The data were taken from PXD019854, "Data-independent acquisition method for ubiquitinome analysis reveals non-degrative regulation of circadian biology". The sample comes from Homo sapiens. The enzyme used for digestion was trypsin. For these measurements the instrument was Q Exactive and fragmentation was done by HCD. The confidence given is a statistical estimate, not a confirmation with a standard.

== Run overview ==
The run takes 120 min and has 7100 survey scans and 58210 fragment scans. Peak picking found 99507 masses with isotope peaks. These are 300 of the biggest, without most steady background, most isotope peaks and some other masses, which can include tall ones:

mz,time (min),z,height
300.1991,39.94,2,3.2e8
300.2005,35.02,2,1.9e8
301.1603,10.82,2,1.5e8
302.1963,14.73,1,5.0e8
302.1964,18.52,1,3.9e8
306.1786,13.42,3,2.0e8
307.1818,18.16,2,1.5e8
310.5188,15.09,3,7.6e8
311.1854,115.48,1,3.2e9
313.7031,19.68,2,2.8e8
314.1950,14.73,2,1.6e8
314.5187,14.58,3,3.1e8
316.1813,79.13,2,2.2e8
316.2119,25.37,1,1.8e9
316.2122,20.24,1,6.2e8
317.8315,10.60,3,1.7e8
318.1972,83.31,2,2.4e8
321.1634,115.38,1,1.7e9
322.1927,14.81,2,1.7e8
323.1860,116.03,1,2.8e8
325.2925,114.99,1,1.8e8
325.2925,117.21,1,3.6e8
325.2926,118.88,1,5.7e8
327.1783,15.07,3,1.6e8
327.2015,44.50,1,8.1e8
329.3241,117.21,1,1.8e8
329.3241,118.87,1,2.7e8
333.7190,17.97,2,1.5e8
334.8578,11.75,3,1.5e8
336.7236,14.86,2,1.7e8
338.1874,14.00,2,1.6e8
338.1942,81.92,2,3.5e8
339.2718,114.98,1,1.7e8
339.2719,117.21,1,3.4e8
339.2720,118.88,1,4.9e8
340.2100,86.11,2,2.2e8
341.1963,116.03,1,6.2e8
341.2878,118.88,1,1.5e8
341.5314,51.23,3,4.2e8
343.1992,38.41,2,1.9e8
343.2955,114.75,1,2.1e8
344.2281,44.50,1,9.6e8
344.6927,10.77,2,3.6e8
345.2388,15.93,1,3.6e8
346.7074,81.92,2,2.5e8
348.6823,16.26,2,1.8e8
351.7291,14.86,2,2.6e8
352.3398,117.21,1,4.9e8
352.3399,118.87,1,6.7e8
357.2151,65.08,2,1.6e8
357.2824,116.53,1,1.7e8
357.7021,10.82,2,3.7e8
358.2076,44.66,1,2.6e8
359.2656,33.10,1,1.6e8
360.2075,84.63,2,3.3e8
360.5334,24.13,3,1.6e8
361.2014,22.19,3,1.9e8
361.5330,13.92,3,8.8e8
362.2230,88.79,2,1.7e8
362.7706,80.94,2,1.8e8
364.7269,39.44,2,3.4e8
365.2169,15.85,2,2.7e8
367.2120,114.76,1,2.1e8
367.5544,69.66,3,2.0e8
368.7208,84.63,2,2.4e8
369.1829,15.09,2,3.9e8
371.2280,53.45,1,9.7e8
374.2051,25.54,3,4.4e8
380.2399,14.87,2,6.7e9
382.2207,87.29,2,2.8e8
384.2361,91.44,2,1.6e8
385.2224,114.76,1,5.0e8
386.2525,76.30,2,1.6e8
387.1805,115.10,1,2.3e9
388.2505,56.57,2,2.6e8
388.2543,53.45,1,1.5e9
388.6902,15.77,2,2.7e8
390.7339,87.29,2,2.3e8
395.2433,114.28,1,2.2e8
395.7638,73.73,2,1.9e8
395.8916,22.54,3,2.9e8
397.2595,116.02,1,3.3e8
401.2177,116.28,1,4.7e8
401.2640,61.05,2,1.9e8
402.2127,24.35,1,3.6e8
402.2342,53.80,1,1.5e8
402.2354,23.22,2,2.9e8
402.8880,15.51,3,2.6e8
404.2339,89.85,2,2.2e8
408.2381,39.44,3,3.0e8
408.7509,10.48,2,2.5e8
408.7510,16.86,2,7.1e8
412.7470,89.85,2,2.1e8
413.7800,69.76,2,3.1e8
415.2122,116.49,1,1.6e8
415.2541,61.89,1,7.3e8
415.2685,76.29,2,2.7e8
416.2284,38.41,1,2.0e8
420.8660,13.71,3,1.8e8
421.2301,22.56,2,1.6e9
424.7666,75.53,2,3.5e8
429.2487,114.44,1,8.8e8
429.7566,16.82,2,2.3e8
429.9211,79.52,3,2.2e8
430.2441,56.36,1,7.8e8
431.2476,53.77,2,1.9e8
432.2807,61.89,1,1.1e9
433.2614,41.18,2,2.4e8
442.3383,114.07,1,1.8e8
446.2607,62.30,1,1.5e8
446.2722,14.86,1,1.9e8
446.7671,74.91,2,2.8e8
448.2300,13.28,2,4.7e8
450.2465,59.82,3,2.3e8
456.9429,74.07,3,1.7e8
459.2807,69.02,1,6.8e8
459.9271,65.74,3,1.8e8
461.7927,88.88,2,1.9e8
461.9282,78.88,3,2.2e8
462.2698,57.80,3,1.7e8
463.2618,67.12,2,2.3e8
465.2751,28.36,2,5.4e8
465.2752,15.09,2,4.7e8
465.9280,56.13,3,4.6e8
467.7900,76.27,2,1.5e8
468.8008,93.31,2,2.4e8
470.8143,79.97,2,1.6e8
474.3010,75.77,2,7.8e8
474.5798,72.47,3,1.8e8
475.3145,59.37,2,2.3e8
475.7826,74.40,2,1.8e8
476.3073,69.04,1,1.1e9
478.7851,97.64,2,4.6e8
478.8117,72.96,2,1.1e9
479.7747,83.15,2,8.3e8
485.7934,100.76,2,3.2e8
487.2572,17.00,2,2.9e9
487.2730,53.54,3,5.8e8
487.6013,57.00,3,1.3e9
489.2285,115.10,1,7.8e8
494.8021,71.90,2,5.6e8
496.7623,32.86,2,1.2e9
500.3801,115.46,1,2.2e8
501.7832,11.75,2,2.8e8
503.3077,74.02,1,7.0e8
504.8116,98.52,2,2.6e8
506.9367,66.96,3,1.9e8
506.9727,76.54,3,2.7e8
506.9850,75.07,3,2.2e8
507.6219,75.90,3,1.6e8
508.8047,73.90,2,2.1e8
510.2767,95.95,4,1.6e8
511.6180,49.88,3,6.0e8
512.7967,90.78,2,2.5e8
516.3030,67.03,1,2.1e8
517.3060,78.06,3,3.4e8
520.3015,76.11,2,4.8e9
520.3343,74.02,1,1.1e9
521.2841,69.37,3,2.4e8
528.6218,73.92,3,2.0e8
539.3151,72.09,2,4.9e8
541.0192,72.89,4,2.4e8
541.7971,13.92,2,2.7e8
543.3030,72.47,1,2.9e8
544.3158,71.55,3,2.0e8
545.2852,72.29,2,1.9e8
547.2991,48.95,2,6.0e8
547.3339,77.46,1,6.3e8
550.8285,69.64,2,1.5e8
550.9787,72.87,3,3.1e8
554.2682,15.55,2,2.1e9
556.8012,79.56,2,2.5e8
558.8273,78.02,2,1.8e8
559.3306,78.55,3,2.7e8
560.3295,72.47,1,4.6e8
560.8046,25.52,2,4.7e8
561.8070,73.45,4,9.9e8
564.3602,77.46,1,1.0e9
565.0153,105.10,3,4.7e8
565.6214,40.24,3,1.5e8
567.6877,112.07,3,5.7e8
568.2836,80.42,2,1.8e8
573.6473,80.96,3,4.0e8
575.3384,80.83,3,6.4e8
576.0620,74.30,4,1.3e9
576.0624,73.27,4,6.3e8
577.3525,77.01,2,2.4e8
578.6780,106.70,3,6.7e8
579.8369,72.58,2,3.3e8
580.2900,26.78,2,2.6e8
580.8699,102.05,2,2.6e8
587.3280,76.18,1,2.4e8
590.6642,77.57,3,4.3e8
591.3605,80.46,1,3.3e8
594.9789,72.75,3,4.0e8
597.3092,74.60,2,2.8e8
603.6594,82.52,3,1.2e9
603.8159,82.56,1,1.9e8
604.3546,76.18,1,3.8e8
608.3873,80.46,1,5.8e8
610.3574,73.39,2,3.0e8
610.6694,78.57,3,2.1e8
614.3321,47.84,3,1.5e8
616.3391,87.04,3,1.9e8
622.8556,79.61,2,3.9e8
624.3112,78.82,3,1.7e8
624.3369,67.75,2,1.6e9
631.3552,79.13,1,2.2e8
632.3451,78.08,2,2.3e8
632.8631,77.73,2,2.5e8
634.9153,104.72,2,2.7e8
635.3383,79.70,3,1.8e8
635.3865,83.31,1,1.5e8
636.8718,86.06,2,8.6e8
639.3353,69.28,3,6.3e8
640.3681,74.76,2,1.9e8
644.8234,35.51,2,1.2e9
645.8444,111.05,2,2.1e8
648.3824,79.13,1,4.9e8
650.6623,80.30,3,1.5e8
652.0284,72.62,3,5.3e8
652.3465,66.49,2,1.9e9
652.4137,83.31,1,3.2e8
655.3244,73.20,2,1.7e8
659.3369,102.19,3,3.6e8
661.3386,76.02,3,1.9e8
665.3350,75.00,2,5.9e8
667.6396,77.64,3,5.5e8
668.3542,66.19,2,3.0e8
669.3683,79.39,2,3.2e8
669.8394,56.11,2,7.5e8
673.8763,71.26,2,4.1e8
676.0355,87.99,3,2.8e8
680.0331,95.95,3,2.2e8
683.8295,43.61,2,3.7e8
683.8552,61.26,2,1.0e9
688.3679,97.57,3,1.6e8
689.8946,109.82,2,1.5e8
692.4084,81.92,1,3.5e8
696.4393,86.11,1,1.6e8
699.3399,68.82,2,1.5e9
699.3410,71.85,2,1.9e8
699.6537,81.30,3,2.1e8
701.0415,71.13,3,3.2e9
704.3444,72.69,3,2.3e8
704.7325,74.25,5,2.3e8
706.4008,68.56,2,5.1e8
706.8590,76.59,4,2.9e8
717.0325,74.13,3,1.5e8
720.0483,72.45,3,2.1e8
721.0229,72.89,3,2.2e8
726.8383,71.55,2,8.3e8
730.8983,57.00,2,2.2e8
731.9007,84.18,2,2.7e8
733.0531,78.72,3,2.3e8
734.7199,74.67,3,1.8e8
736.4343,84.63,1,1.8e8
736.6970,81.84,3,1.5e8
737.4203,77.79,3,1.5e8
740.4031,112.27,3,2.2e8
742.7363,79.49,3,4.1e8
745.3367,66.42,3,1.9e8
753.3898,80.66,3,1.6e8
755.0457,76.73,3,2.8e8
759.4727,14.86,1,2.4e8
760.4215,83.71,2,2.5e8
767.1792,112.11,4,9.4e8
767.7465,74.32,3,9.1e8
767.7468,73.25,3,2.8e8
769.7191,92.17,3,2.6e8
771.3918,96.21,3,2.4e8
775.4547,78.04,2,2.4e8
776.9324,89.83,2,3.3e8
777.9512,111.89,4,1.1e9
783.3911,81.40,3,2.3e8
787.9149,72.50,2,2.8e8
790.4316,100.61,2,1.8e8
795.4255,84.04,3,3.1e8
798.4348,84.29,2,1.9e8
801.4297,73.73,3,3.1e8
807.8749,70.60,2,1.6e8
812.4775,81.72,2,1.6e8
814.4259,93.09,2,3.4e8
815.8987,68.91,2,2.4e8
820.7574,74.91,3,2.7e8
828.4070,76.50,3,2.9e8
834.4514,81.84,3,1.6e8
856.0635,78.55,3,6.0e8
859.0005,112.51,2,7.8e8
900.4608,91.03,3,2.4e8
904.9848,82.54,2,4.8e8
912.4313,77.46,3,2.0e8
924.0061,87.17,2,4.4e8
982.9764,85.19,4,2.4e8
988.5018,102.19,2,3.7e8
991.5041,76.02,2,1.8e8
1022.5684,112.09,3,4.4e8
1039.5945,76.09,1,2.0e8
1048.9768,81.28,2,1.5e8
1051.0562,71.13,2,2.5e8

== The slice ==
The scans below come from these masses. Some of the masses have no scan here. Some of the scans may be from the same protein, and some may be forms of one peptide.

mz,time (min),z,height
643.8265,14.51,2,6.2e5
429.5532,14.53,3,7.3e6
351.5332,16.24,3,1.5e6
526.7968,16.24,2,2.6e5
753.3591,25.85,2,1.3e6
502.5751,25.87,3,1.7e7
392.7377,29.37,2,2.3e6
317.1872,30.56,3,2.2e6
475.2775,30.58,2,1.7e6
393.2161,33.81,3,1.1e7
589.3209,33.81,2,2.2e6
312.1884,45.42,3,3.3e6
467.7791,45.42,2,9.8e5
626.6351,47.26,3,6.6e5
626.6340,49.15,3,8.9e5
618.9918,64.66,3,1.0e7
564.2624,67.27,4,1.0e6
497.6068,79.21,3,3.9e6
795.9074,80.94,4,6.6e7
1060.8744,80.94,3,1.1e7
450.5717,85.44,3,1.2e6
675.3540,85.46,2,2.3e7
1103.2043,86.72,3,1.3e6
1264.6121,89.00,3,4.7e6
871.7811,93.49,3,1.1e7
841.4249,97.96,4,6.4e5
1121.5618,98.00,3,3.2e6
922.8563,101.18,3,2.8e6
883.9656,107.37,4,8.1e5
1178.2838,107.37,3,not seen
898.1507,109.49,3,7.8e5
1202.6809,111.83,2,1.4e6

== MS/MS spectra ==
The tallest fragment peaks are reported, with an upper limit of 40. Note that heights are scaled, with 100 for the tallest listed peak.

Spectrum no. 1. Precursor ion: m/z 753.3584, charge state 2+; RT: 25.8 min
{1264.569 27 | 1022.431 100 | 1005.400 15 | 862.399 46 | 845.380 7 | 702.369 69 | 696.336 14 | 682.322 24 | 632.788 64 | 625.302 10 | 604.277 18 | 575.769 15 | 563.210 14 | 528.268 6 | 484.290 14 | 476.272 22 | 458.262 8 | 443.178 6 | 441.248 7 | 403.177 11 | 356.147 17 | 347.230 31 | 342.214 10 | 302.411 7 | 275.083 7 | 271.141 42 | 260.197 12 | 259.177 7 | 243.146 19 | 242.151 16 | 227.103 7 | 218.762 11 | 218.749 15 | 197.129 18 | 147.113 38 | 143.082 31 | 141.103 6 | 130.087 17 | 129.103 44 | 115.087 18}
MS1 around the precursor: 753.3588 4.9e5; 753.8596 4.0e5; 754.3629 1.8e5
Peak identities:
115.087,a2
129.103,y1-18
130.087,y1-17
143.082,b2
147.113,y1
227.103,internal-PE
242.151,b3
260.197,y2
342.214,internal-VK[GG]
347.230,y3
356.147,internal-PEE
403.177,internal-K[GG]C[Carbamidomethyl]
443.178,internal-PEES
458.262,y4-18
476.272,y4
484.290,b4
563.210,internal-K[GG]C[Carbamidomethyl]C[Carbamidomethyl]
632.788,y9^2
682.322,y10^2
702.369,y6
845.380,y7-17
862.399,y7
1005.400,y8-17
1022.431,y8
1264.569,y9
Possible peptides:
1) AAVK[GG]C[Carbamidomethyl]C[Carbamidomethyl]PEESLK | 99%

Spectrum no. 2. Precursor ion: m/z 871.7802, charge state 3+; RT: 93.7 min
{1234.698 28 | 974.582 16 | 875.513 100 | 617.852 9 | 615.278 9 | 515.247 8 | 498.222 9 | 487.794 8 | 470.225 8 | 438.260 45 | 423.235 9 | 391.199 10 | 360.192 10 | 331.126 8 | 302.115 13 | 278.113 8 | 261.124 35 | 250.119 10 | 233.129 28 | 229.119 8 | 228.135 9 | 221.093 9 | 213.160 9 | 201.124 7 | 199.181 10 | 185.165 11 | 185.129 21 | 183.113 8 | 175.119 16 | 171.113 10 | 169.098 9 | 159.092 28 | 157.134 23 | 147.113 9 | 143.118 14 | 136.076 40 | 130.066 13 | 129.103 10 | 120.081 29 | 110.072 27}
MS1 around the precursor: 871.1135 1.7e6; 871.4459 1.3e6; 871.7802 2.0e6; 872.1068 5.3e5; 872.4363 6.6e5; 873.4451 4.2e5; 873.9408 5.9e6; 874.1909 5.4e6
Peak identities:
120.081,immonium F
136.076,immonium Y
143.118,internal-IG-28
157.134,a2
159.092,immonium W
171.113,internal-IG
175.119,y1
185.129,b2
201.124,internal-ID-28
221.093,internal-GY
228.135,internal-NI
229.119,internal-ID
233.129,internal-PY-28
261.124,internal-PY
302.115,internal-DW
331.126,internal-TDN
360.192,internal-PYV
423.235,y3
438.260,y6^2
487.794,y7^2
498.222,b5-17
515.247,b5
617.852,y9^2
875.513,y6
974.582,y7
1234.698,y9
Possible peptides:
1) LATDNIGYIDWDPYVPK[GG]IFTR as its M+2 isotope | 90%

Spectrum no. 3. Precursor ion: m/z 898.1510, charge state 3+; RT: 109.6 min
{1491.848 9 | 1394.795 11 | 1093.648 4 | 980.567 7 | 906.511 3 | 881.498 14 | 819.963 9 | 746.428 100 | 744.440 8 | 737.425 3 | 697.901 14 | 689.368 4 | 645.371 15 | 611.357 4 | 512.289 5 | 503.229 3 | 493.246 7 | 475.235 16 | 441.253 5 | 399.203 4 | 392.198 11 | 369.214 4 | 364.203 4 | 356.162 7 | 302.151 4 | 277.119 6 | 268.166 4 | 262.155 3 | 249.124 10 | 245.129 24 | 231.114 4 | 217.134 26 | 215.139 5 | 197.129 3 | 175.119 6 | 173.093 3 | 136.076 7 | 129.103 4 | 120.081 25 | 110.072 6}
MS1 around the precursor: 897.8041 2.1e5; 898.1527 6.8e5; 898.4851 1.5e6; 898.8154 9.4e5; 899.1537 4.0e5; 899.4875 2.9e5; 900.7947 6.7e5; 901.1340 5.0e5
Peak identities:
110.072,immonium H
120.081,immonium F
173.093,internal-TA
175.119,y1
197.129,internal-TL-18
215.139,internal-TL
217.134,internal-FP-28
245.129,internal-FP
249.124,a2
277.119,b2
302.151,internal-PGF
356.162,b3-18
392.198,internal-FPF
399.203,internal-FPPG
441.253,y9^2
493.246,internal-PFFT
503.229,b4-18
512.289,internal-PPGFL
611.357,internal-PPGFLV
645.371,y7
697.901,y14^2
737.425,y15-18^2
744.440,y8
746.428,y15^2
819.963,y16^2
881.498,y9
980.567,y10
1093.648,y11
1394.795,y14
1491.848,y15
Possible peptides:
1) EFPFFTLTAFPPGFLVHVGGVVSAR | 90%

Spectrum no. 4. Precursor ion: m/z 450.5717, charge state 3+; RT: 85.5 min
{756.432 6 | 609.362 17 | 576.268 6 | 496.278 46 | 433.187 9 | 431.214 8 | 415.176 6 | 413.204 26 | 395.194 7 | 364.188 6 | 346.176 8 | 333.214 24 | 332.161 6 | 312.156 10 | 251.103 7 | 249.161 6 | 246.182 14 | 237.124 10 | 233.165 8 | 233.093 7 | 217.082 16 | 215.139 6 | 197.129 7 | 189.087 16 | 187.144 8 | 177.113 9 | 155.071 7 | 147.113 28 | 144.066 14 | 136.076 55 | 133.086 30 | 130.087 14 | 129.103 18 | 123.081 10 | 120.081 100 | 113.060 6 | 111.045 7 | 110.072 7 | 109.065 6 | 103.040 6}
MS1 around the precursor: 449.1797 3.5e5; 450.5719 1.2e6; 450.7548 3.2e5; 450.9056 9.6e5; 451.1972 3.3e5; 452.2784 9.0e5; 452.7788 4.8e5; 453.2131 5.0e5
Peak identities:
120.081,immonium F
129.103,y1-18
130.087,y1-17
136.076,immonium Y
147.113,y1
187.144,internal-TL-28
189.087,a2
197.129,internal-TL-18
215.139,internal-TL
217.082,b2
233.093,internal-YS-18
246.182,y2
251.103,internal-YS
312.156,b3-18
333.214,y3
346.176,internal-IYS-18
364.188,internal-IYS
413.204,b4-18
431.214,b4
496.278,y4
576.268,b5-18
609.362,y5
756.432,y6
Possible peptides:
1) DTLTYFIYSVK | 99%

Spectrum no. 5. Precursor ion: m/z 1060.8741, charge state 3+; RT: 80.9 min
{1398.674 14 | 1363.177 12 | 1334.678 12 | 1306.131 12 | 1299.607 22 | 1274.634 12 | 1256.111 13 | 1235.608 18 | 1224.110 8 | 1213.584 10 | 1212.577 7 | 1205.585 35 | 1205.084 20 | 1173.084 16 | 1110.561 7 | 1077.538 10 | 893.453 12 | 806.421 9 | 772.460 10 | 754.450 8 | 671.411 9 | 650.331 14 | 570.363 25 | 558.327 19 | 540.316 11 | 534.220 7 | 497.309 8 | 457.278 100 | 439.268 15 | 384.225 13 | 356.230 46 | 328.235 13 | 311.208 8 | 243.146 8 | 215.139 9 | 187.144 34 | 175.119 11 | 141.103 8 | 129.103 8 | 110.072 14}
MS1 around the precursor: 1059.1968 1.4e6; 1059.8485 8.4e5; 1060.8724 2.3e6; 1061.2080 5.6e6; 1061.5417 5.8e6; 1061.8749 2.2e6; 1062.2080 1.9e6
Peak identities:
110.072,immonium H
175.119,y1
187.144,a2
215.139,b2
328.235,internal-LK[GG]-28
356.230,internal-LK[GG]
439.268,b3-18
457.278,b3
534.220,internal-PTYGD
558.327,internal-K[GG]LTT
570.363,b4
650.331,y5
671.411,b5
754.450,b6-18
772.460,b6
806.421,y7
893.453,y8
1077.538,y10-64
1173.084,y22-64^2
1205.084,y22^2
1205.585,y22^2 13C
1212.577,y11
1213.584,y11 13C
1235.608,y12-64
1299.607,y12
1306.131,y24^2
1334.678,y13-64
1398.674,y13
Possible peptides:
1) TLK[GG]LTTPTYGDLNHLVSATM[Oxidation]SGVTTC[Carbamidomethyl]LR | 90%

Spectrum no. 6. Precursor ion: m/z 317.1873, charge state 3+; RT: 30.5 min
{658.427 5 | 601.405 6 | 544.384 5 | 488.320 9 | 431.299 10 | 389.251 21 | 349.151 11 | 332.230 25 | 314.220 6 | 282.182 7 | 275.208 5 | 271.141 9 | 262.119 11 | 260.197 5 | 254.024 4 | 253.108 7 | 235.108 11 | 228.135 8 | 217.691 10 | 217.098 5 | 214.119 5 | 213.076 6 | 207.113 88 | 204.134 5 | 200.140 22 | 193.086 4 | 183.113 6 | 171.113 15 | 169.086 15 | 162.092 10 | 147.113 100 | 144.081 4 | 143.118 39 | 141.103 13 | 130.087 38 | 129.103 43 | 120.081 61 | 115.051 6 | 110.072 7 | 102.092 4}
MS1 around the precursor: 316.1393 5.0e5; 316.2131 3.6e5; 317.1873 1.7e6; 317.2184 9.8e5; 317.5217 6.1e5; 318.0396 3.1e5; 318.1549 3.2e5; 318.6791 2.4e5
Peak identities:
120.081,immonium F
129.103,y1-18
130.087,y1-17
147.113,y1
200.140,internal-NL-28
207.113,a2
217.098,b2-18
228.135,internal-NL
235.108,b2
262.119,internal-FN
349.151,b3
389.251,y2
488.320,y3
601.405,y4
Possible peptides:
1) SFNLVK[GG]K | 99%

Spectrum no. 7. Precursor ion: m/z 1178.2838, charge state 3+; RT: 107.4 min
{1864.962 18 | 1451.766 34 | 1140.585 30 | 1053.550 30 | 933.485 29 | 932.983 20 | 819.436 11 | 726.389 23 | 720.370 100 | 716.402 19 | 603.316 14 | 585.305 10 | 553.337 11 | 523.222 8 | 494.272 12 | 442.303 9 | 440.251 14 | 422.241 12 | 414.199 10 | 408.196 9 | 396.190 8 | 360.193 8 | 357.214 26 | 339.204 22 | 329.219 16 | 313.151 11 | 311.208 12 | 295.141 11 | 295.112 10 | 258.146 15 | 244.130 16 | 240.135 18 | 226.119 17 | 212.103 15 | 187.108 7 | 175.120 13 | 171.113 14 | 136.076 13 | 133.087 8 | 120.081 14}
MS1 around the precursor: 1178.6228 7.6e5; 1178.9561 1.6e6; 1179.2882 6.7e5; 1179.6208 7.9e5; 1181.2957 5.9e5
Peak identities:
120.081,immonium F
136.076,immonium Y
171.113,b2
175.120,y1
187.108,internal-SV
212.103,internal-PN
226.119,internal-GSV-18
240.135,b3-18
244.130,internal-GSV
258.146,b3
295.112,internal-FM[Oxidation]
295.141,internal-PNT-18
313.151,internal-PNT
329.219,a4
339.204,b4-18
357.214,b4
408.196,internal-IFM[Oxidation]
414.199,internal-PNTT
494.272,y4
523.222,internal-FM[Oxidation]ID
553.337,b6-18
716.402,b7-18
720.370,y6
726.389,y13^2
819.436,y7
932.983,y17^2
933.485,y17^2 13C
1053.550,y9
1140.585,y10
1451.766,y13
1864.962,y17
Possible peptides:
1) IGSVLTYIFM[Oxidation]IDVSLPNTTPTISPHVPEFTAR | 90%

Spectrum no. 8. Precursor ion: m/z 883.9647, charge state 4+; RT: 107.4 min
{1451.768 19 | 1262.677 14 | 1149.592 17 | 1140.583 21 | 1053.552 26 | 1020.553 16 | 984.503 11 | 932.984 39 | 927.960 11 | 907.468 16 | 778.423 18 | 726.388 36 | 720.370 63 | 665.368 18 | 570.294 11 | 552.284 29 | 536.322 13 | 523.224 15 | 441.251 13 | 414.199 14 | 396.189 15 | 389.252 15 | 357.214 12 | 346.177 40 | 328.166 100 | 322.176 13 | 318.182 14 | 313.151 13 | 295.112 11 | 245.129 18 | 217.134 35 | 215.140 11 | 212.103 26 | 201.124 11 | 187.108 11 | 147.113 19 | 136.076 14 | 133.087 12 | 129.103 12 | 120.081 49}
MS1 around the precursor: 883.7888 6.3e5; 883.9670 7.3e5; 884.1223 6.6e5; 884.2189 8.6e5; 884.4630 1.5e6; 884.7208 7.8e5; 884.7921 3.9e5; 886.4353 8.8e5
The same neutral mass as scan 7, in a different charge state and at about the same time. Shared peaks include that scan's b4, y6, y9, y10, y13, y13^2 and y17^2.
Peak identities:
120.081,immonium F
136.076,immonium Y
313.151,internal-PNT
357.214,b4
414.199,internal-PNTT
523.224,internal-FM[Oxidation]ID
720.370,y6
726.388,y13^2
932.984,y17^2
1053.552,y9
1140.583,y10
1451.768,y13
Possible peptides:
1) IGSVLTYIFM[Oxidation]IDVSLPNTTPTISPHVPEFTAR | 60%
2) none of these | 40%

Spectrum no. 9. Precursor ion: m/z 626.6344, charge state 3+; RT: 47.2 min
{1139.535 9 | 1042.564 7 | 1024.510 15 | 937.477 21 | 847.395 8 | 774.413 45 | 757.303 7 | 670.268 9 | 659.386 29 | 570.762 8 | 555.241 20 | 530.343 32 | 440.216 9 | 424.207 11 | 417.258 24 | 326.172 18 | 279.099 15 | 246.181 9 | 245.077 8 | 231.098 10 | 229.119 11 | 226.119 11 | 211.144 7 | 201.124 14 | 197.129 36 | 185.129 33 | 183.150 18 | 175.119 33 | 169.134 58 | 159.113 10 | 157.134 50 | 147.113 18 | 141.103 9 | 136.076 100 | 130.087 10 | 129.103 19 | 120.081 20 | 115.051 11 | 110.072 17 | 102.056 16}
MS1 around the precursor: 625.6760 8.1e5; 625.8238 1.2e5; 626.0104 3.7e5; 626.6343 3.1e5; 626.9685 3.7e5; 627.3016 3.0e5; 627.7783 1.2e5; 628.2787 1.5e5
Peak identities:
102.056,immonium E
136.076,immonium Y
157.134,a2
169.134,internal-PV-28
175.119,y1
185.129,b2
197.129,internal-PV
201.124,internal-VE-28
229.119,internal-VE
245.077,internal-DE
279.099,internal-YD
326.172,internal-PVE
417.258,y2
440.216,internal-PVEN
530.343,y3
555.241,internal-PVEND
659.386,y4
670.268,internal-PVENDN[Deamidated]
774.413,y5
847.395,y13^2
937.477,y6
1024.510,y7
1139.535,y8
Possible peptides:
1) IAPVENDN[Deamidated]SYDELK[GG]R | 80%
2) IAPVEN[Deamidated]DNSYDELK[GG]R | 10%

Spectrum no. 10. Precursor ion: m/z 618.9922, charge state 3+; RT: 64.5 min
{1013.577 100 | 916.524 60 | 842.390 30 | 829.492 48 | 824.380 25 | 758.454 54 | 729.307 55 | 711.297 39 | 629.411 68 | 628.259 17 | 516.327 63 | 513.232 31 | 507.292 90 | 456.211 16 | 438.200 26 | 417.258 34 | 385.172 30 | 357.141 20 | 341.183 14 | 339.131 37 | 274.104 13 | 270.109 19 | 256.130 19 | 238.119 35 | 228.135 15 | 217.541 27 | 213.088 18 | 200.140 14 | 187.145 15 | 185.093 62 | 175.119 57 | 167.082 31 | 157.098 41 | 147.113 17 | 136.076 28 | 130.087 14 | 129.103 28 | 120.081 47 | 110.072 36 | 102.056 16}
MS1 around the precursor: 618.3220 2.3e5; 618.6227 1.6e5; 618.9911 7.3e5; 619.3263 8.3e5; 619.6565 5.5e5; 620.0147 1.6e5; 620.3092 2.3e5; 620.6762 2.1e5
Peak identities:
102.056,immonium E
129.103,internal-VG-28
157.098,internal-VG
175.119,y1
185.093,a2
213.088,b2
238.119,internal-PSA-18
256.130,internal-PSA
270.109,b3
274.104,internal-GDT
339.131,b4-18
341.183,internal-PGSV
357.141,b4
385.172,internal-PSAE
417.258,y2
438.200,b5-18
456.211,b5
507.292,y8^2
513.232,b6
516.327,y3
628.259,b7
629.411,y4
711.297,b8-18
729.307,b8
758.454,y5
824.380,b9-18
829.492,y6
842.390,b9
916.524,y7
1013.577,y8
Possible peptides:
1) DPGSVGDTIPSAELVK[GG]R | 98%

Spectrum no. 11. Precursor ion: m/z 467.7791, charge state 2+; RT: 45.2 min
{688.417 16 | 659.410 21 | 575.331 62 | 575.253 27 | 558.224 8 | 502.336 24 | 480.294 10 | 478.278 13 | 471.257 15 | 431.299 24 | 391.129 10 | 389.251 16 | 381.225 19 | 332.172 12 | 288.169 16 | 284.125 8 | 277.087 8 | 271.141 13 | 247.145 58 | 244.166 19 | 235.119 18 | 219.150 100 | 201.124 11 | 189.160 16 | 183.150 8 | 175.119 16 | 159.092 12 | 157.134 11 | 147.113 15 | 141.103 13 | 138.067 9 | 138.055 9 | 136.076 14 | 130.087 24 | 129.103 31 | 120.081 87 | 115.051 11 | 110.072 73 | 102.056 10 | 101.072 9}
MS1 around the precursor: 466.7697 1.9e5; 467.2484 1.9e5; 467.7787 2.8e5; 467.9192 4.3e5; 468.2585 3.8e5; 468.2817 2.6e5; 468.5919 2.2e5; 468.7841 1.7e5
Peak identities:
110.072,immonium H
120.081,immonium F
129.103,y1-18
130.087,y1-17
147.113,y1
219.150,a2
235.119,internal-PH
244.166,y2
247.145,b2
288.169,y5^2
332.172,internal-PPH
381.225,y3
478.278,y4
575.331,y5
688.417,y6
Possible peptides:
1) FVIPPHPK | 99%

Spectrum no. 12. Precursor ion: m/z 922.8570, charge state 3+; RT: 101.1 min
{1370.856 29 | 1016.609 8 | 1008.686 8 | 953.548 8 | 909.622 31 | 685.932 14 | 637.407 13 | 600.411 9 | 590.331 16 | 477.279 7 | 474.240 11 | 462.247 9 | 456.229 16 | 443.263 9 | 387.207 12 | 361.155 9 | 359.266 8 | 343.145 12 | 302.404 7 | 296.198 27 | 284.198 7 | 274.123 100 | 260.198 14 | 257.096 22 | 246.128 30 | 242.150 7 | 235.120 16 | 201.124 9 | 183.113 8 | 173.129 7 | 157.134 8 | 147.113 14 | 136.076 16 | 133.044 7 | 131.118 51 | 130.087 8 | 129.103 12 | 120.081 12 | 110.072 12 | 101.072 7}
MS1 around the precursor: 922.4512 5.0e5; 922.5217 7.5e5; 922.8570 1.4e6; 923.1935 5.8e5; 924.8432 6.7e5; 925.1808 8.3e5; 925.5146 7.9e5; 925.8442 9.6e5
Peak identities:
101.072,immonium Q
110.072,immonium H
129.103,y1-18
130.087,y1-17
133.044,immonium C(cam)
136.076,immonium Y
147.113,y1
173.129,internal-LS-28
183.113,internal-LS-18
201.124,internal-LS
235.120,internal-PH
242.150,internal-LQ
246.128,a2
260.198,y2
274.123,b2
284.198,internal-GLL
343.145,internal-C[Carbamidomethyl]LS-18
359.266,y3
361.155,internal-C[Carbamidomethyl]LS
387.207,b3
456.229,b4-18
462.247,internal-PHQV
474.240,b4
600.411,y5
637.407,y11^2
685.932,y12^2
909.622,y8
1008.686,y9
1016.609,y18^2
1370.856,y12
Possible peptides:
1) LC[Carbamidomethyl]LSLM[Oxidation]SQGLLYPHQVPLVLQVLK as its M+1 isotope | 99%

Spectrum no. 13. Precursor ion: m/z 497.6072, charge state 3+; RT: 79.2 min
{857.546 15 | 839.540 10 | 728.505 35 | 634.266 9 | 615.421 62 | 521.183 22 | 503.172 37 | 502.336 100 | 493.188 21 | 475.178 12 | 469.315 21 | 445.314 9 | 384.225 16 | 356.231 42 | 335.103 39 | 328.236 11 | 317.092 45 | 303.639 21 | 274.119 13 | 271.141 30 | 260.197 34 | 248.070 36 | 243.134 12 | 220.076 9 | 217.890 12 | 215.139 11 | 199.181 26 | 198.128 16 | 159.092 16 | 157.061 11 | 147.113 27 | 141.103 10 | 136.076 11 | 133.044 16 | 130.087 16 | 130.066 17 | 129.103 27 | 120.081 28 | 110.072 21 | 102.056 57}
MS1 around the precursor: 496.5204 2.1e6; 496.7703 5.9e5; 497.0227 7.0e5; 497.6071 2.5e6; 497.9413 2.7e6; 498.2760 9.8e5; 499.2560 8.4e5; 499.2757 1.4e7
Peak identities:
102.056,immonium E
129.103,y1-18
130.087,y1-17
133.044,a1
147.113,y1
159.092,immonium W
215.139,internal-IE-28
220.076,a2
243.134,internal-IE
248.070,b2
260.197,y2
274.119,internal-SW
317.092,b3-18
328.236,internal-IK[GG]-28
335.103,b3
356.231,internal-IK[GG]
469.315,internal-LIK[GG]
493.188,a4
502.336,y3
503.172,b4-18
521.183,b4
615.421,y4
634.266,b5
728.505,y5
839.540,y6-18
857.546,y6
Possible peptides:
1) C[Carbamidomethyl]SSWIELIK[GG]LK | 99%

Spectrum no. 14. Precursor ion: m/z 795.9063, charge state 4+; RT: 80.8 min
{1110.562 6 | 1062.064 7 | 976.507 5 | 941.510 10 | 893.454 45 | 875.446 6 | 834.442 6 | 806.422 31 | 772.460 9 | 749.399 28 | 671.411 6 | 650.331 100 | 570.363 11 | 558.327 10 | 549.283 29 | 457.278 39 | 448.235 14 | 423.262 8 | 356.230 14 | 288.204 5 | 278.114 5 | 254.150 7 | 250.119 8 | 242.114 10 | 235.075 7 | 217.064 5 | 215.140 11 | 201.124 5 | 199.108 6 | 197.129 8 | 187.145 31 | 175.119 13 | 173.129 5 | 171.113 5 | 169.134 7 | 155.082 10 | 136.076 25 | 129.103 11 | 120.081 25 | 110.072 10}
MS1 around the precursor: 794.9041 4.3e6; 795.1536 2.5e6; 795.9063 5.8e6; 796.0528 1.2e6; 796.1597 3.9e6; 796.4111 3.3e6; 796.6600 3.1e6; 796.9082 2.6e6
The same neutral mass as scan 5, at another charge and at about the same time. Shared peaks include scan 5's b3, b4, b5, b6, y1, y5, y7 and y8.
Peak identities:
110.072,immonium H
136.076,immonium Y
171.113,internal-TP-28
173.129,internal-VT-28
175.119,y1
187.145,a2
197.129,b2-18
199.108,internal-TP
201.124,internal-VT
215.140,b2
217.064,internal-M[Oxidation]S-18
235.075,internal-M[Oxidation]S
288.204,y2
356.230,internal-LK[GG]
448.235,y3
457.278,b3
549.283,y4
558.327,internal-K[GG]LTT
570.363,b4
650.331,y5
671.411,b5
749.399,y6
772.460,b6
806.422,y7
875.446,y8-18
893.454,y8
941.510,b16^2
976.507,b17-17^2
1062.064,b19-18^2
Possible peptides:
1) TLK[GG]LTTPTYGDLNHLVSATM[Oxidation]SGVTTC[Carbamidomethyl]LR | 99%

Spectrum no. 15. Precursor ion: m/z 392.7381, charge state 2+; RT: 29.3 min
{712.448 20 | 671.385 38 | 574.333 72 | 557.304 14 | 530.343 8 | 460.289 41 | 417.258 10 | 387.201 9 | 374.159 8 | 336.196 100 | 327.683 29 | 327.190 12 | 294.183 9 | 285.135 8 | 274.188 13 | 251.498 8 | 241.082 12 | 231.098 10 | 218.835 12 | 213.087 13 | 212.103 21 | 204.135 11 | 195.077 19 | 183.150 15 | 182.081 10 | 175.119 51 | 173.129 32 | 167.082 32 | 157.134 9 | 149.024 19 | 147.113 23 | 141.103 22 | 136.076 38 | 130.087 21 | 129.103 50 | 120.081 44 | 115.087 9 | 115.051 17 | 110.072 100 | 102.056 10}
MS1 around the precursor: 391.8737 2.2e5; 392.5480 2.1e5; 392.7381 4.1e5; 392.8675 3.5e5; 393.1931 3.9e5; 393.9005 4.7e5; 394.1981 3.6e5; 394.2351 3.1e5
Peak identities:
175.119,y1
183.150,a2
274.188,y2
327.190,y6-18^2
327.683,y6-17^2
336.196,y6^2
460.289,y4
557.304,y5-17
574.333,y5
671.385,y6
Possible peptides:
1) LPNSVVR | 85%
2) none of these | 15%

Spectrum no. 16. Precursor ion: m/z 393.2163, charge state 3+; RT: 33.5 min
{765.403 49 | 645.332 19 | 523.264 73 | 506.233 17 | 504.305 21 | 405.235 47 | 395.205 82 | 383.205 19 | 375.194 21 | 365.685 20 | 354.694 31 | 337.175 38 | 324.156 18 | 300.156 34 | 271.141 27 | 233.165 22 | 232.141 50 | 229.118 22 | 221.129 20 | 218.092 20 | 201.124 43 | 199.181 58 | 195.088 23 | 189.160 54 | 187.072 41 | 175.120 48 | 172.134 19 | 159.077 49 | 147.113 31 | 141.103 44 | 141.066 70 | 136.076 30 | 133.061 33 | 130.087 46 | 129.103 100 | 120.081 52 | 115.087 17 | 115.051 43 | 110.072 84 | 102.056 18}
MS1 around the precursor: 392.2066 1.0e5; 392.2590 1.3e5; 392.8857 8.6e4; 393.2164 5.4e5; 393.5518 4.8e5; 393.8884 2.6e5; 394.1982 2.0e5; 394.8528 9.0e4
Peak identities:
136.076,immonium Y
159.077,a2
175.120,y1
187.072,b2
232.141,y2
300.156,b3
383.205,y5^2
395.205,y3
506.233,y4-17
523.264,y4
765.403,y5
Possible peptides:
1) ADLIK[GG]QYGR | 99%

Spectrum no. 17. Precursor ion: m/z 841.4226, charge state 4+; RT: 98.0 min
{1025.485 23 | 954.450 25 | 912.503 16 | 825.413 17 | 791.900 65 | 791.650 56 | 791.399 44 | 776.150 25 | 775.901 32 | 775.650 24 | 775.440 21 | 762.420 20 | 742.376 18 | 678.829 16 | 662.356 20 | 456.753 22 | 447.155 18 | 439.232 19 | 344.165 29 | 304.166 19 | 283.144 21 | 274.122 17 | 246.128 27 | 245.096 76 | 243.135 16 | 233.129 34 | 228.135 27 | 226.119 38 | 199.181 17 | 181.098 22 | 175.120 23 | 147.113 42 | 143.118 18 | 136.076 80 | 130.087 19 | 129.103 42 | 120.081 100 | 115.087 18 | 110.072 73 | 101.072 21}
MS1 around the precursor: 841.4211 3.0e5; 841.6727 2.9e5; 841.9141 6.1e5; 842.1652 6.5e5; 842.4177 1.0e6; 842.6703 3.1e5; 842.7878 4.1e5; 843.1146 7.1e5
Peak identities:
101.072,immonium Q
120.081,immonium F
129.103,y1-18
130.087,y1-17
136.076,immonium Y
147.113,y1
304.166,internal-GVF
742.376,b6
954.450,y15-18^2
Possible peptides:
1) DK[GG]DVGILVNNVGVFYPYPQYFTQLSEDK | 40%
2) DKDVGILVNNVGVFYPYPQYFTQLSEDK[GG] | 10%
3) QVVAWHRPYC[Carbamidomethyl]VDLEESTFSHLRSFLER as its M+1 isotope | 5%
4) none of these | 45%

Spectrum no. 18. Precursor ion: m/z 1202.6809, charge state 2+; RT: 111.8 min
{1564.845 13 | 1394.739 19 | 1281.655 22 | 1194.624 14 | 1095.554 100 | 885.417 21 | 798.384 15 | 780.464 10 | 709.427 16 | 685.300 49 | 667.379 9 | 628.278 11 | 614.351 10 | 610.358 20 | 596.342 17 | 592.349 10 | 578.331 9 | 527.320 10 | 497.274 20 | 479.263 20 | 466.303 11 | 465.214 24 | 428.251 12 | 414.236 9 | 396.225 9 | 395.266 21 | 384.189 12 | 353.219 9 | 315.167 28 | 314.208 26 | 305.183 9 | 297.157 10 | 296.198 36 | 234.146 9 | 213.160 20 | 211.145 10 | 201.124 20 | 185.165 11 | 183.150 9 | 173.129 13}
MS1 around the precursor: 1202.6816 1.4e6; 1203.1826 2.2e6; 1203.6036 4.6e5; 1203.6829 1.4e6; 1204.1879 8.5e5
Peak identities:
173.129,internal-VT-28
183.150,internal-PL-28
185.165,a2
201.124,internal-VT
211.145,internal-PL
213.160,b2
234.146,y2
296.198,b3-18
297.157,internal-TVN-18
305.183,y3
314.208,b3
315.167,internal-TVN
395.266,b4-18
414.236,internal-VTVN
428.251,internal-NSIL
465.214,y4
527.320,b5
596.342,b6-18
614.351,b6
628.278,y5
685.300,y6
709.427,b7-18
798.384,y7
885.417,y8
1095.554,y10
1194.624,y11
1281.655,y12
1394.739,y13
1564.845,y15
Possible peptides:
1) IVTVNSILGIISVPLSIGYC[Carbamidomethyl]ASK | 99%

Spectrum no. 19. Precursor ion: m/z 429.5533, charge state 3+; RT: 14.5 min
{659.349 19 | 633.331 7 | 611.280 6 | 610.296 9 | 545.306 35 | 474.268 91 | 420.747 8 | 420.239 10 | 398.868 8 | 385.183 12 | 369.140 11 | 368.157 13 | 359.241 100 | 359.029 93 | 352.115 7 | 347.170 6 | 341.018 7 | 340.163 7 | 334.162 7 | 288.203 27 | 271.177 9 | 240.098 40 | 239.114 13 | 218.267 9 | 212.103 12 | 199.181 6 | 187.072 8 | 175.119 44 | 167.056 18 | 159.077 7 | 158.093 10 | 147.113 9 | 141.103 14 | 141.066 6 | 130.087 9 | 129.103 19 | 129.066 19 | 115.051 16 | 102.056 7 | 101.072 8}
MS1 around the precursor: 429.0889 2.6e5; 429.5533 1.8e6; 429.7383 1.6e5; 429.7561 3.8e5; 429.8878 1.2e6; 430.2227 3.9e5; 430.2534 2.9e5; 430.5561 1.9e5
Peak identities:
101.072,a1
102.056,immonium E
158.093,y1-17
159.077,internal-AD-28
175.119,y1
187.072,internal-AD
239.114,b2-18
240.098,b2-17
271.177,y2-17
288.203,y2
359.241,y3
368.157,b3-18
369.140,b3-17
474.268,y4
545.306,y5
610.296,b4-18
611.280,b4-17
659.349,y6
Possible peptides:
1) QQEK[GG]NADALR | 99%

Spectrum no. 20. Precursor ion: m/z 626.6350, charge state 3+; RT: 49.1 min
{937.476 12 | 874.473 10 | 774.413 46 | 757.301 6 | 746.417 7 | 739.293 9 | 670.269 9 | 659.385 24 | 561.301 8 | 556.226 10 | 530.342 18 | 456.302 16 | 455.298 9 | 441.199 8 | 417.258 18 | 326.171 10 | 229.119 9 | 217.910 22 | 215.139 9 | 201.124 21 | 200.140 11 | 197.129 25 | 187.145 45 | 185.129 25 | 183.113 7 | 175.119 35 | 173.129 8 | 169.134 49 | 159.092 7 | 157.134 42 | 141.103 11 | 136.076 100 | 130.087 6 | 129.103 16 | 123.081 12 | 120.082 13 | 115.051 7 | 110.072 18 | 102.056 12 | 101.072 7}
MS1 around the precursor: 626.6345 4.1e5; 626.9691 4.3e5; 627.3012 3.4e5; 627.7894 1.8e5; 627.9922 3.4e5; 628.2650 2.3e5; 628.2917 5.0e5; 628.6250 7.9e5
Peak identities:
102.056,immonium E
136.076,immonium Y
157.134,a2
169.134,internal-PV-28
175.119,y1
185.129,b2
197.129,internal-PV
201.124,internal-VE-28
229.119,internal-VE
326.171,internal-PVE
417.258,y2
530.342,y3
659.385,y4
670.269,internal-PVENDN[Deamidated]
774.413,y5
937.476,y6
Possible peptides:
1) IAPVENDN[Deamidated]SYDELK[GG]R | 45%
2) IAPVEN[Deamidated]DNSYDELK[GG]R | 45%

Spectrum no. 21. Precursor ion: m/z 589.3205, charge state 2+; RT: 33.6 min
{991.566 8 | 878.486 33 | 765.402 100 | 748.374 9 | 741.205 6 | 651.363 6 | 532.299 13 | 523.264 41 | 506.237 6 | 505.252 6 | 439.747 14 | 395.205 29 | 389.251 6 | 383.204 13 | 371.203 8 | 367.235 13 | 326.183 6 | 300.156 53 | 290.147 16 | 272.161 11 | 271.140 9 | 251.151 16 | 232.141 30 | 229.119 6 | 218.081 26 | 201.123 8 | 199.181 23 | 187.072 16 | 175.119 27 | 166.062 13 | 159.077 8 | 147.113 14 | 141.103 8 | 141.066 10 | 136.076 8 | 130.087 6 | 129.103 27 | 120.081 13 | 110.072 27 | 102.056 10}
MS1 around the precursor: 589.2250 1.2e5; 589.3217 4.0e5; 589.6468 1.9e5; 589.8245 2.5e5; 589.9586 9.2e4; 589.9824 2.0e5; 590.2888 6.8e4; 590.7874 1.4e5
Same neutral mass as scan 16, in a different charge state and at about the same time. The peaks in common include that scan's b2, b3, y1, y2, y3, y4, y5 and y5^2.
Peak identities:
136.076,immonium Y
159.077,a2
175.119,y1
187.072,b2
201.123,internal-DL-28
229.119,internal-DL
232.141,y2
272.161,a3
300.156,b3
371.203,internal-K[GG]Q
383.204,y5^2
395.205,y3
439.747,y6^2
505.252,y4-18
506.237,y4-17
523.264,y4
748.374,y5-17
765.402,y5
878.486,y6
991.566,y7
Possible peptides:
1) ADLIK[GG]QYGR | 99%

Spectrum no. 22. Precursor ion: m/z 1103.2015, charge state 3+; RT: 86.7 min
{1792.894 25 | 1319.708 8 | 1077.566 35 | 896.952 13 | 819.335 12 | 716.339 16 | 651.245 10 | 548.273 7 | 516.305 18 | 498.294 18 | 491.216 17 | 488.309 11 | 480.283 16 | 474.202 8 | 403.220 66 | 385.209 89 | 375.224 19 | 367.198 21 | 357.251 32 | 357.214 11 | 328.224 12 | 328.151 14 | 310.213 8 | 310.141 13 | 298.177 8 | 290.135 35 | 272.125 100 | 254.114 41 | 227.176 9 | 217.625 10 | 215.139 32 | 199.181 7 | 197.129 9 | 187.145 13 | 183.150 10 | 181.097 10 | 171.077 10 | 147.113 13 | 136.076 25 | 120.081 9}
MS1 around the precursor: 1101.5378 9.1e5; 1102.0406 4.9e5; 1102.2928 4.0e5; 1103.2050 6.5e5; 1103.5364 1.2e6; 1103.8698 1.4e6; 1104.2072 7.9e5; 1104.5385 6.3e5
Peak identities:
120.081,immonium F
136.076,immonium Y
147.113,y1
171.077,b2-18
187.145,internal-TL-28
197.129,internal-VP
199.181,internal-LI-28
215.139,internal-TL
227.176,internal-LI
272.125,b3-18
290.135,b3
310.141,internal-PTE-18
310.213,internal-TLI-18
328.151,internal-PTE
328.224,internal-TLI
357.251,y3
375.224,a4
385.209,b4-18
403.220,b4
474.202,internal-PGGFD
488.309,a5
491.216,internal-YPTE
498.294,b5-18
516.305,b5
651.245,internal-PTEYC[Carbamidomethyl]
716.339,internal-PGGFDK[GG]
896.952,y15^2
1077.566,y9
1319.708,y10
1792.894,y15
Possible peptides:
1) STTLIYPTEYC[Carbamidomethyl]SVPGGFDK[GG]PPSEYFPIK | 90%

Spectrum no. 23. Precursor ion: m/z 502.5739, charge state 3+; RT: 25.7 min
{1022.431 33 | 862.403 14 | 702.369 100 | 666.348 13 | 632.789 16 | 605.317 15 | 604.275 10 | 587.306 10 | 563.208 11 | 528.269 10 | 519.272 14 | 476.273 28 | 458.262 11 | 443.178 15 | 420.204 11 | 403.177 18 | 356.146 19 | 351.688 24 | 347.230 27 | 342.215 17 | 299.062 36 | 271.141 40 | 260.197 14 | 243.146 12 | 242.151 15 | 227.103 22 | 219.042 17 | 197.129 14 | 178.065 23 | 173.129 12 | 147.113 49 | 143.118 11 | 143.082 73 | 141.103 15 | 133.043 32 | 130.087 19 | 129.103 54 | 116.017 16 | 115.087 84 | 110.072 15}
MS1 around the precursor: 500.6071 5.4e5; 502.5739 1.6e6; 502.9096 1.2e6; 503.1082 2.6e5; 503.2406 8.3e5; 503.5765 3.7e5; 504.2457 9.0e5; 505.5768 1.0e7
Same neutral mass as scan 1, in a different charge state and at about the same time. Recurring here: that scan's y1, y2, y3, y4, y6, y7, y8 and y9^2.
Peak identities:
115.087,a2
129.103,y1-18
130.087,y1-17
133.043,immonium C(cam)
143.082,b2
147.113,y1
227.103,internal-PE
242.151,b3
260.197,y2
342.215,internal-VK[GG]
347.230,y3
351.688,y6^2
356.146,internal-PEE
403.177,internal-K[GG]C[Carbamidomethyl]
443.178,internal-PEES
458.262,y4-18
476.273,y4
563.208,internal-K[GG]C[Carbamidomethyl]C[Carbamidomethyl]
587.306,y5-18
605.317,y5
632.789,y9^2
702.369,y6
862.403,y7
1022.431,y8
Possible peptides:
1) AAVK[GG]C[Carbamidomethyl]C[Carbamidomethyl]PEESLK | 99%

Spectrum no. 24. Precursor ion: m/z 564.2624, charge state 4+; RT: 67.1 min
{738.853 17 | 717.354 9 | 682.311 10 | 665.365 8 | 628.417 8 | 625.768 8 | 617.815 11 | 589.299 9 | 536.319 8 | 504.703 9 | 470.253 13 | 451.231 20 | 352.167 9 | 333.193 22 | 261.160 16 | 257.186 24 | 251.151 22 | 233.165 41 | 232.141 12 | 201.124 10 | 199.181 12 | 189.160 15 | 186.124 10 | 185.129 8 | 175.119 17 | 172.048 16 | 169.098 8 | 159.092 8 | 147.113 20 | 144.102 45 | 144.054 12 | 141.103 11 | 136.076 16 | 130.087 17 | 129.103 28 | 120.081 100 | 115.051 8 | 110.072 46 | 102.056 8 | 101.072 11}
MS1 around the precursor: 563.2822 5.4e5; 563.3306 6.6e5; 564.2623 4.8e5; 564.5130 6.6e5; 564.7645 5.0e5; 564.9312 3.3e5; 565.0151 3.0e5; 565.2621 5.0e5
Peak identities:
101.072,immonium Q
102.056,immonium E
110.072,immonium H
120.081,immonium F
129.103,y1-18
130.087,y1-17
147.113,y1
159.092,immonium W
233.165,a2
251.151,internal-LH
261.160,b2
333.193,y2
470.253,y3
Possible peptides:
1) IFK[GG]EM[Oxidation]FGDQNDDTLHWK | 90%

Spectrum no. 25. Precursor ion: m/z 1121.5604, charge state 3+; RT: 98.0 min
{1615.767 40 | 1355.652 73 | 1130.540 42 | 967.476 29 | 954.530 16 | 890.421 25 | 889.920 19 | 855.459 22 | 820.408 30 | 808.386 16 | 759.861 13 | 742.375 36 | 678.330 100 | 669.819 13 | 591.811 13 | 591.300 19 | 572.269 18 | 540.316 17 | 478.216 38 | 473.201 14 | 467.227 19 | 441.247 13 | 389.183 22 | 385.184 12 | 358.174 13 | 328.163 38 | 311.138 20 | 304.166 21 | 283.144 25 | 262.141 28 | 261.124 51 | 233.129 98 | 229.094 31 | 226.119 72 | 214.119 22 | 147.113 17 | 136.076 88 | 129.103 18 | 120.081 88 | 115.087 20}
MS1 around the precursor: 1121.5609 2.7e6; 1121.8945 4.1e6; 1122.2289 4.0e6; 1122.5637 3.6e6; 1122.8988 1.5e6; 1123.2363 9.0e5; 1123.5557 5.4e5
Peak identities:
120.081,immonium F
129.103,y1-18
136.076,immonium Y
147.113,y1
214.119,internal-VN
226.119,internal-PQ
229.094,internal-NN
233.129,internal-YP-28
261.124,internal-YP
262.141,y2
283.144,internal-FY-28
304.166,internal-GVF
311.138,internal-FY
328.163,internal-VNN
358.174,b2
385.184,internal-NNVG
389.183,internal-YPQ
441.247,internal-LVNN
467.227,internal-GVFY
473.201,b3
478.216,y4
572.269,b4
591.300,y5
591.811,b10^2
669.819,y11-17^2
678.330,y11^2
742.375,b6
759.861,y12^2
808.386,y13^2
820.408,y7
855.459,b7
889.920,y14^2
890.421,y14^2 13C
954.530,b8
967.476,y8
1130.540,y9
1355.652,y11
1615.767,y13
Possible peptides:
1) DK[GG]DVGILVNNVGVFYPYPQYFTQLSEDK | 99%

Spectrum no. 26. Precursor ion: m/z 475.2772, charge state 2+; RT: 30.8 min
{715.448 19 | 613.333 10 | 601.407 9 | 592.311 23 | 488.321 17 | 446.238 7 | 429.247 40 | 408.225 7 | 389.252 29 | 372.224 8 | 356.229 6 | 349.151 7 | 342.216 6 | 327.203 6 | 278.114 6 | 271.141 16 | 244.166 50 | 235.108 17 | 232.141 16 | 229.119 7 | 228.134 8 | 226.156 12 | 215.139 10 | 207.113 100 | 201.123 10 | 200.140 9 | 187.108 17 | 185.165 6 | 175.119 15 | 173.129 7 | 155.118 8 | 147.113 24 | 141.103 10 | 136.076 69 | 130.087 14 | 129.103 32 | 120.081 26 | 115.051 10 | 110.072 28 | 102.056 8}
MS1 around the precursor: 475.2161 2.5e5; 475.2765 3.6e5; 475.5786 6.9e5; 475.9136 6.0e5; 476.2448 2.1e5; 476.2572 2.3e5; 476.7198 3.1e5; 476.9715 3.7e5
The same neutral mass as scan 6, in a different charge state and at about the same time. Recurring here: that scan's b2, b3, y1, y2, y3 and y4.
Peak identities:
120.081,immonium F
129.103,y1-18
130.087,y1-17
147.113,y1
207.113,a2
235.108,b2
327.203,internal-NLV
349.151,b3
372.224,y2-17
389.252,y2
488.321,y3
601.407,y4
715.448,y5
Possible peptides:
1) SFNLVK[GG]K | 99%

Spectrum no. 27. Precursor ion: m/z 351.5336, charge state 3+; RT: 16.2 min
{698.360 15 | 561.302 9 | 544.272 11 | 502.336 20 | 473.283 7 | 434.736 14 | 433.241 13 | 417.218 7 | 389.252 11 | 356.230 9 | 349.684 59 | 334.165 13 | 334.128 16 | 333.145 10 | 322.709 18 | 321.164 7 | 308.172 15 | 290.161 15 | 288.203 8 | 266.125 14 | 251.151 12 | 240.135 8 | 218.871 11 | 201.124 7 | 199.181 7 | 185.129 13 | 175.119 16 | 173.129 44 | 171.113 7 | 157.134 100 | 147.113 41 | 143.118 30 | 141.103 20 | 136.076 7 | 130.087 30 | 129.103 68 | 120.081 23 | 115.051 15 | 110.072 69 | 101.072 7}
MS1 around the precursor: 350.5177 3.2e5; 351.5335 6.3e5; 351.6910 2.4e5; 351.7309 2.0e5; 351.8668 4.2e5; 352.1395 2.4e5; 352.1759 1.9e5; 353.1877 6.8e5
Peak identities:
101.072,immonium Q
110.072,immonium H
129.103,y1-18
130.087,y1-17
143.118,internal-LG-28
147.113,y1
157.134,a2
171.113,internal-LG
185.129,b2
251.151,internal-IH
266.125,internal-HQ
290.161,y8^3
308.172,internal-GIH
349.684,y6^2
433.241,y4
434.736,y8^2
544.272,y5-17
561.302,y5
698.360,y6
Possible peptides:
1) ALGIHQTGQK | 99%

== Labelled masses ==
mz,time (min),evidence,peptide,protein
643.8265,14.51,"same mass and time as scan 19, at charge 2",QQEK[GG]NADALR,PSME4
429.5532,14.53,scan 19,QQEK[GG]NADALR,PSME4
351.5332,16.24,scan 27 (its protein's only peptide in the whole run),ALGIHQTGQK,QRICH1 (rests on one peptide)
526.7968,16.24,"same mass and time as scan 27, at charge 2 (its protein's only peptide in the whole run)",ALGIHQTGQK,QRICH1 (rests on one peptide)
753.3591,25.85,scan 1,AAVK[GG]C[Carbamidomethyl]C[Carbamidomethyl]PEESLK,PSME4
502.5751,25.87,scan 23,AAVK[GG]C[Carbamidomethyl]C[Carbamidomethyl]PEESLK,PSME4
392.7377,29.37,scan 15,LPNSVVR,PSME4
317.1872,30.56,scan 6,SFNLVK[GG]K,PSME4
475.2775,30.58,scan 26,SFNLVK[GG]K,PSME4
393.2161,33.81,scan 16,ADLIK[GG]QYGR,HSDL1
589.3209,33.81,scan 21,ADLIK[GG]QYGR,HSDL1
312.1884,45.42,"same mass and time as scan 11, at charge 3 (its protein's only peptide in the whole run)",FVIPPHPK,NHSL3 (rests on one peptide)
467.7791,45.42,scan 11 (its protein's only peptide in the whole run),FVIPPHPK,NHSL3 (rests on one peptide)
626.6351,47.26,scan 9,IAPVENDN[Deamidated]SYDELK[GG]R (uncertain),PSME4
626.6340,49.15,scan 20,IAPVENDN[Deamidated]SYDELK[GG]R (uncertain),PSME4
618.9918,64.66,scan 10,DPGSVGDTIPSAELVK[GG]R,PSME4
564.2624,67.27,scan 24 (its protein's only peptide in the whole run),IFK[GG]EM[Oxidation]FGDQNDDTLHWK,IL13RA1 (rests on one peptide)
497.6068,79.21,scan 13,C[Carbamidomethyl]SSWIELIK[GG]LK,C2CD5 (or a close relative)
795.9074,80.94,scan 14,TLK[GG]LTTPTYGDLNHLVSATM[Oxidation]SGVTTC[Carbamidomethyl]LR,TUBB (or a close relative)
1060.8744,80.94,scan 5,TLK[GG]LTTPTYGDLNHLVSATM[Oxidation]SGVTTC[Carbamidomethyl]LR,TUBB (or a close relative)
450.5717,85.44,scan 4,DTLTYFIYSVK,SAP30
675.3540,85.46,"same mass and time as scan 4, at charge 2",DTLTYFIYSVK,SAP30
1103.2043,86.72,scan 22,STTLIYPTEYC[Carbamidomethyl]SVPGGFDK[GG]PPSEYFPIK,PSME4
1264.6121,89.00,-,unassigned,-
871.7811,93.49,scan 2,LATDNIGYIDWDPYVPK[GG]IFTR as its M+2 isotope,PSME4
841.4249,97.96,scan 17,DK[GG]DVGILVNNVGVFYPYPQYFTQLSEDK (only a guess),"HSDL1, if the peptide is right"
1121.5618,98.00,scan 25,DK[GG]DVGILVNNVGVFYPYPQYFTQLSEDK,HSDL1
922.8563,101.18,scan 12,LC[Carbamidomethyl]LSLM[Oxidation]SQGLLYPHQVPLVLQVLK as its M+1 isotope,PSME4
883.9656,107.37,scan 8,IGSVLTYIFM[Oxidation]IDVSLPNTTPTISPHVPEFTAR (uncertain),"PSME4, if the peptide is right"
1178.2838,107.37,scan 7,IGSVLTYIFM[Oxidation]IDVSLPNTTPTISPHVPEFTAR,PSME4
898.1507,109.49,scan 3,EFPFFTLTAFPPGFLVHVGGVVSAR,C2CD5 (or a close relative)
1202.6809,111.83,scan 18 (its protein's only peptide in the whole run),IVTVNSILGIISVPLSIGYC[Carbamidomethyl]ASK,DHRS7 (rests on one peptide)

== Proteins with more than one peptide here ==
- Scans 1, 2, 6, 7, 9, 10, 12, 15, 19, 20, 22, 23 and 26: 10 peptides of Proteasome activator complex subunit 4 (PSME4, Q14997). These scans cover residues 262-282, 360-366, 633-644, 727-754, 917-923, 1132-1141, 1505-1536, 1606-1620, 1624-1647 and 1743-1759 of its 1843 residues. Scan 8 may belong here too.
- Scans 3 and 13: 2 peptides of Isoform 2 of C2 domain-containing protein 5 (C2CD5, Q86YS7-2). These scans cover residues 338-362 and 865-875 of its 1042 residues. Each could also come from a close relative.
- Scans 16, 21 and 25: 2 peptides of Inactive hydroxysteroid dehydrogenase-like protein 1 (HSDL1, Q3SXM5). These scans cover residues 60-68 and 142-169 of its 330 residues. Scan 17 may belong here too.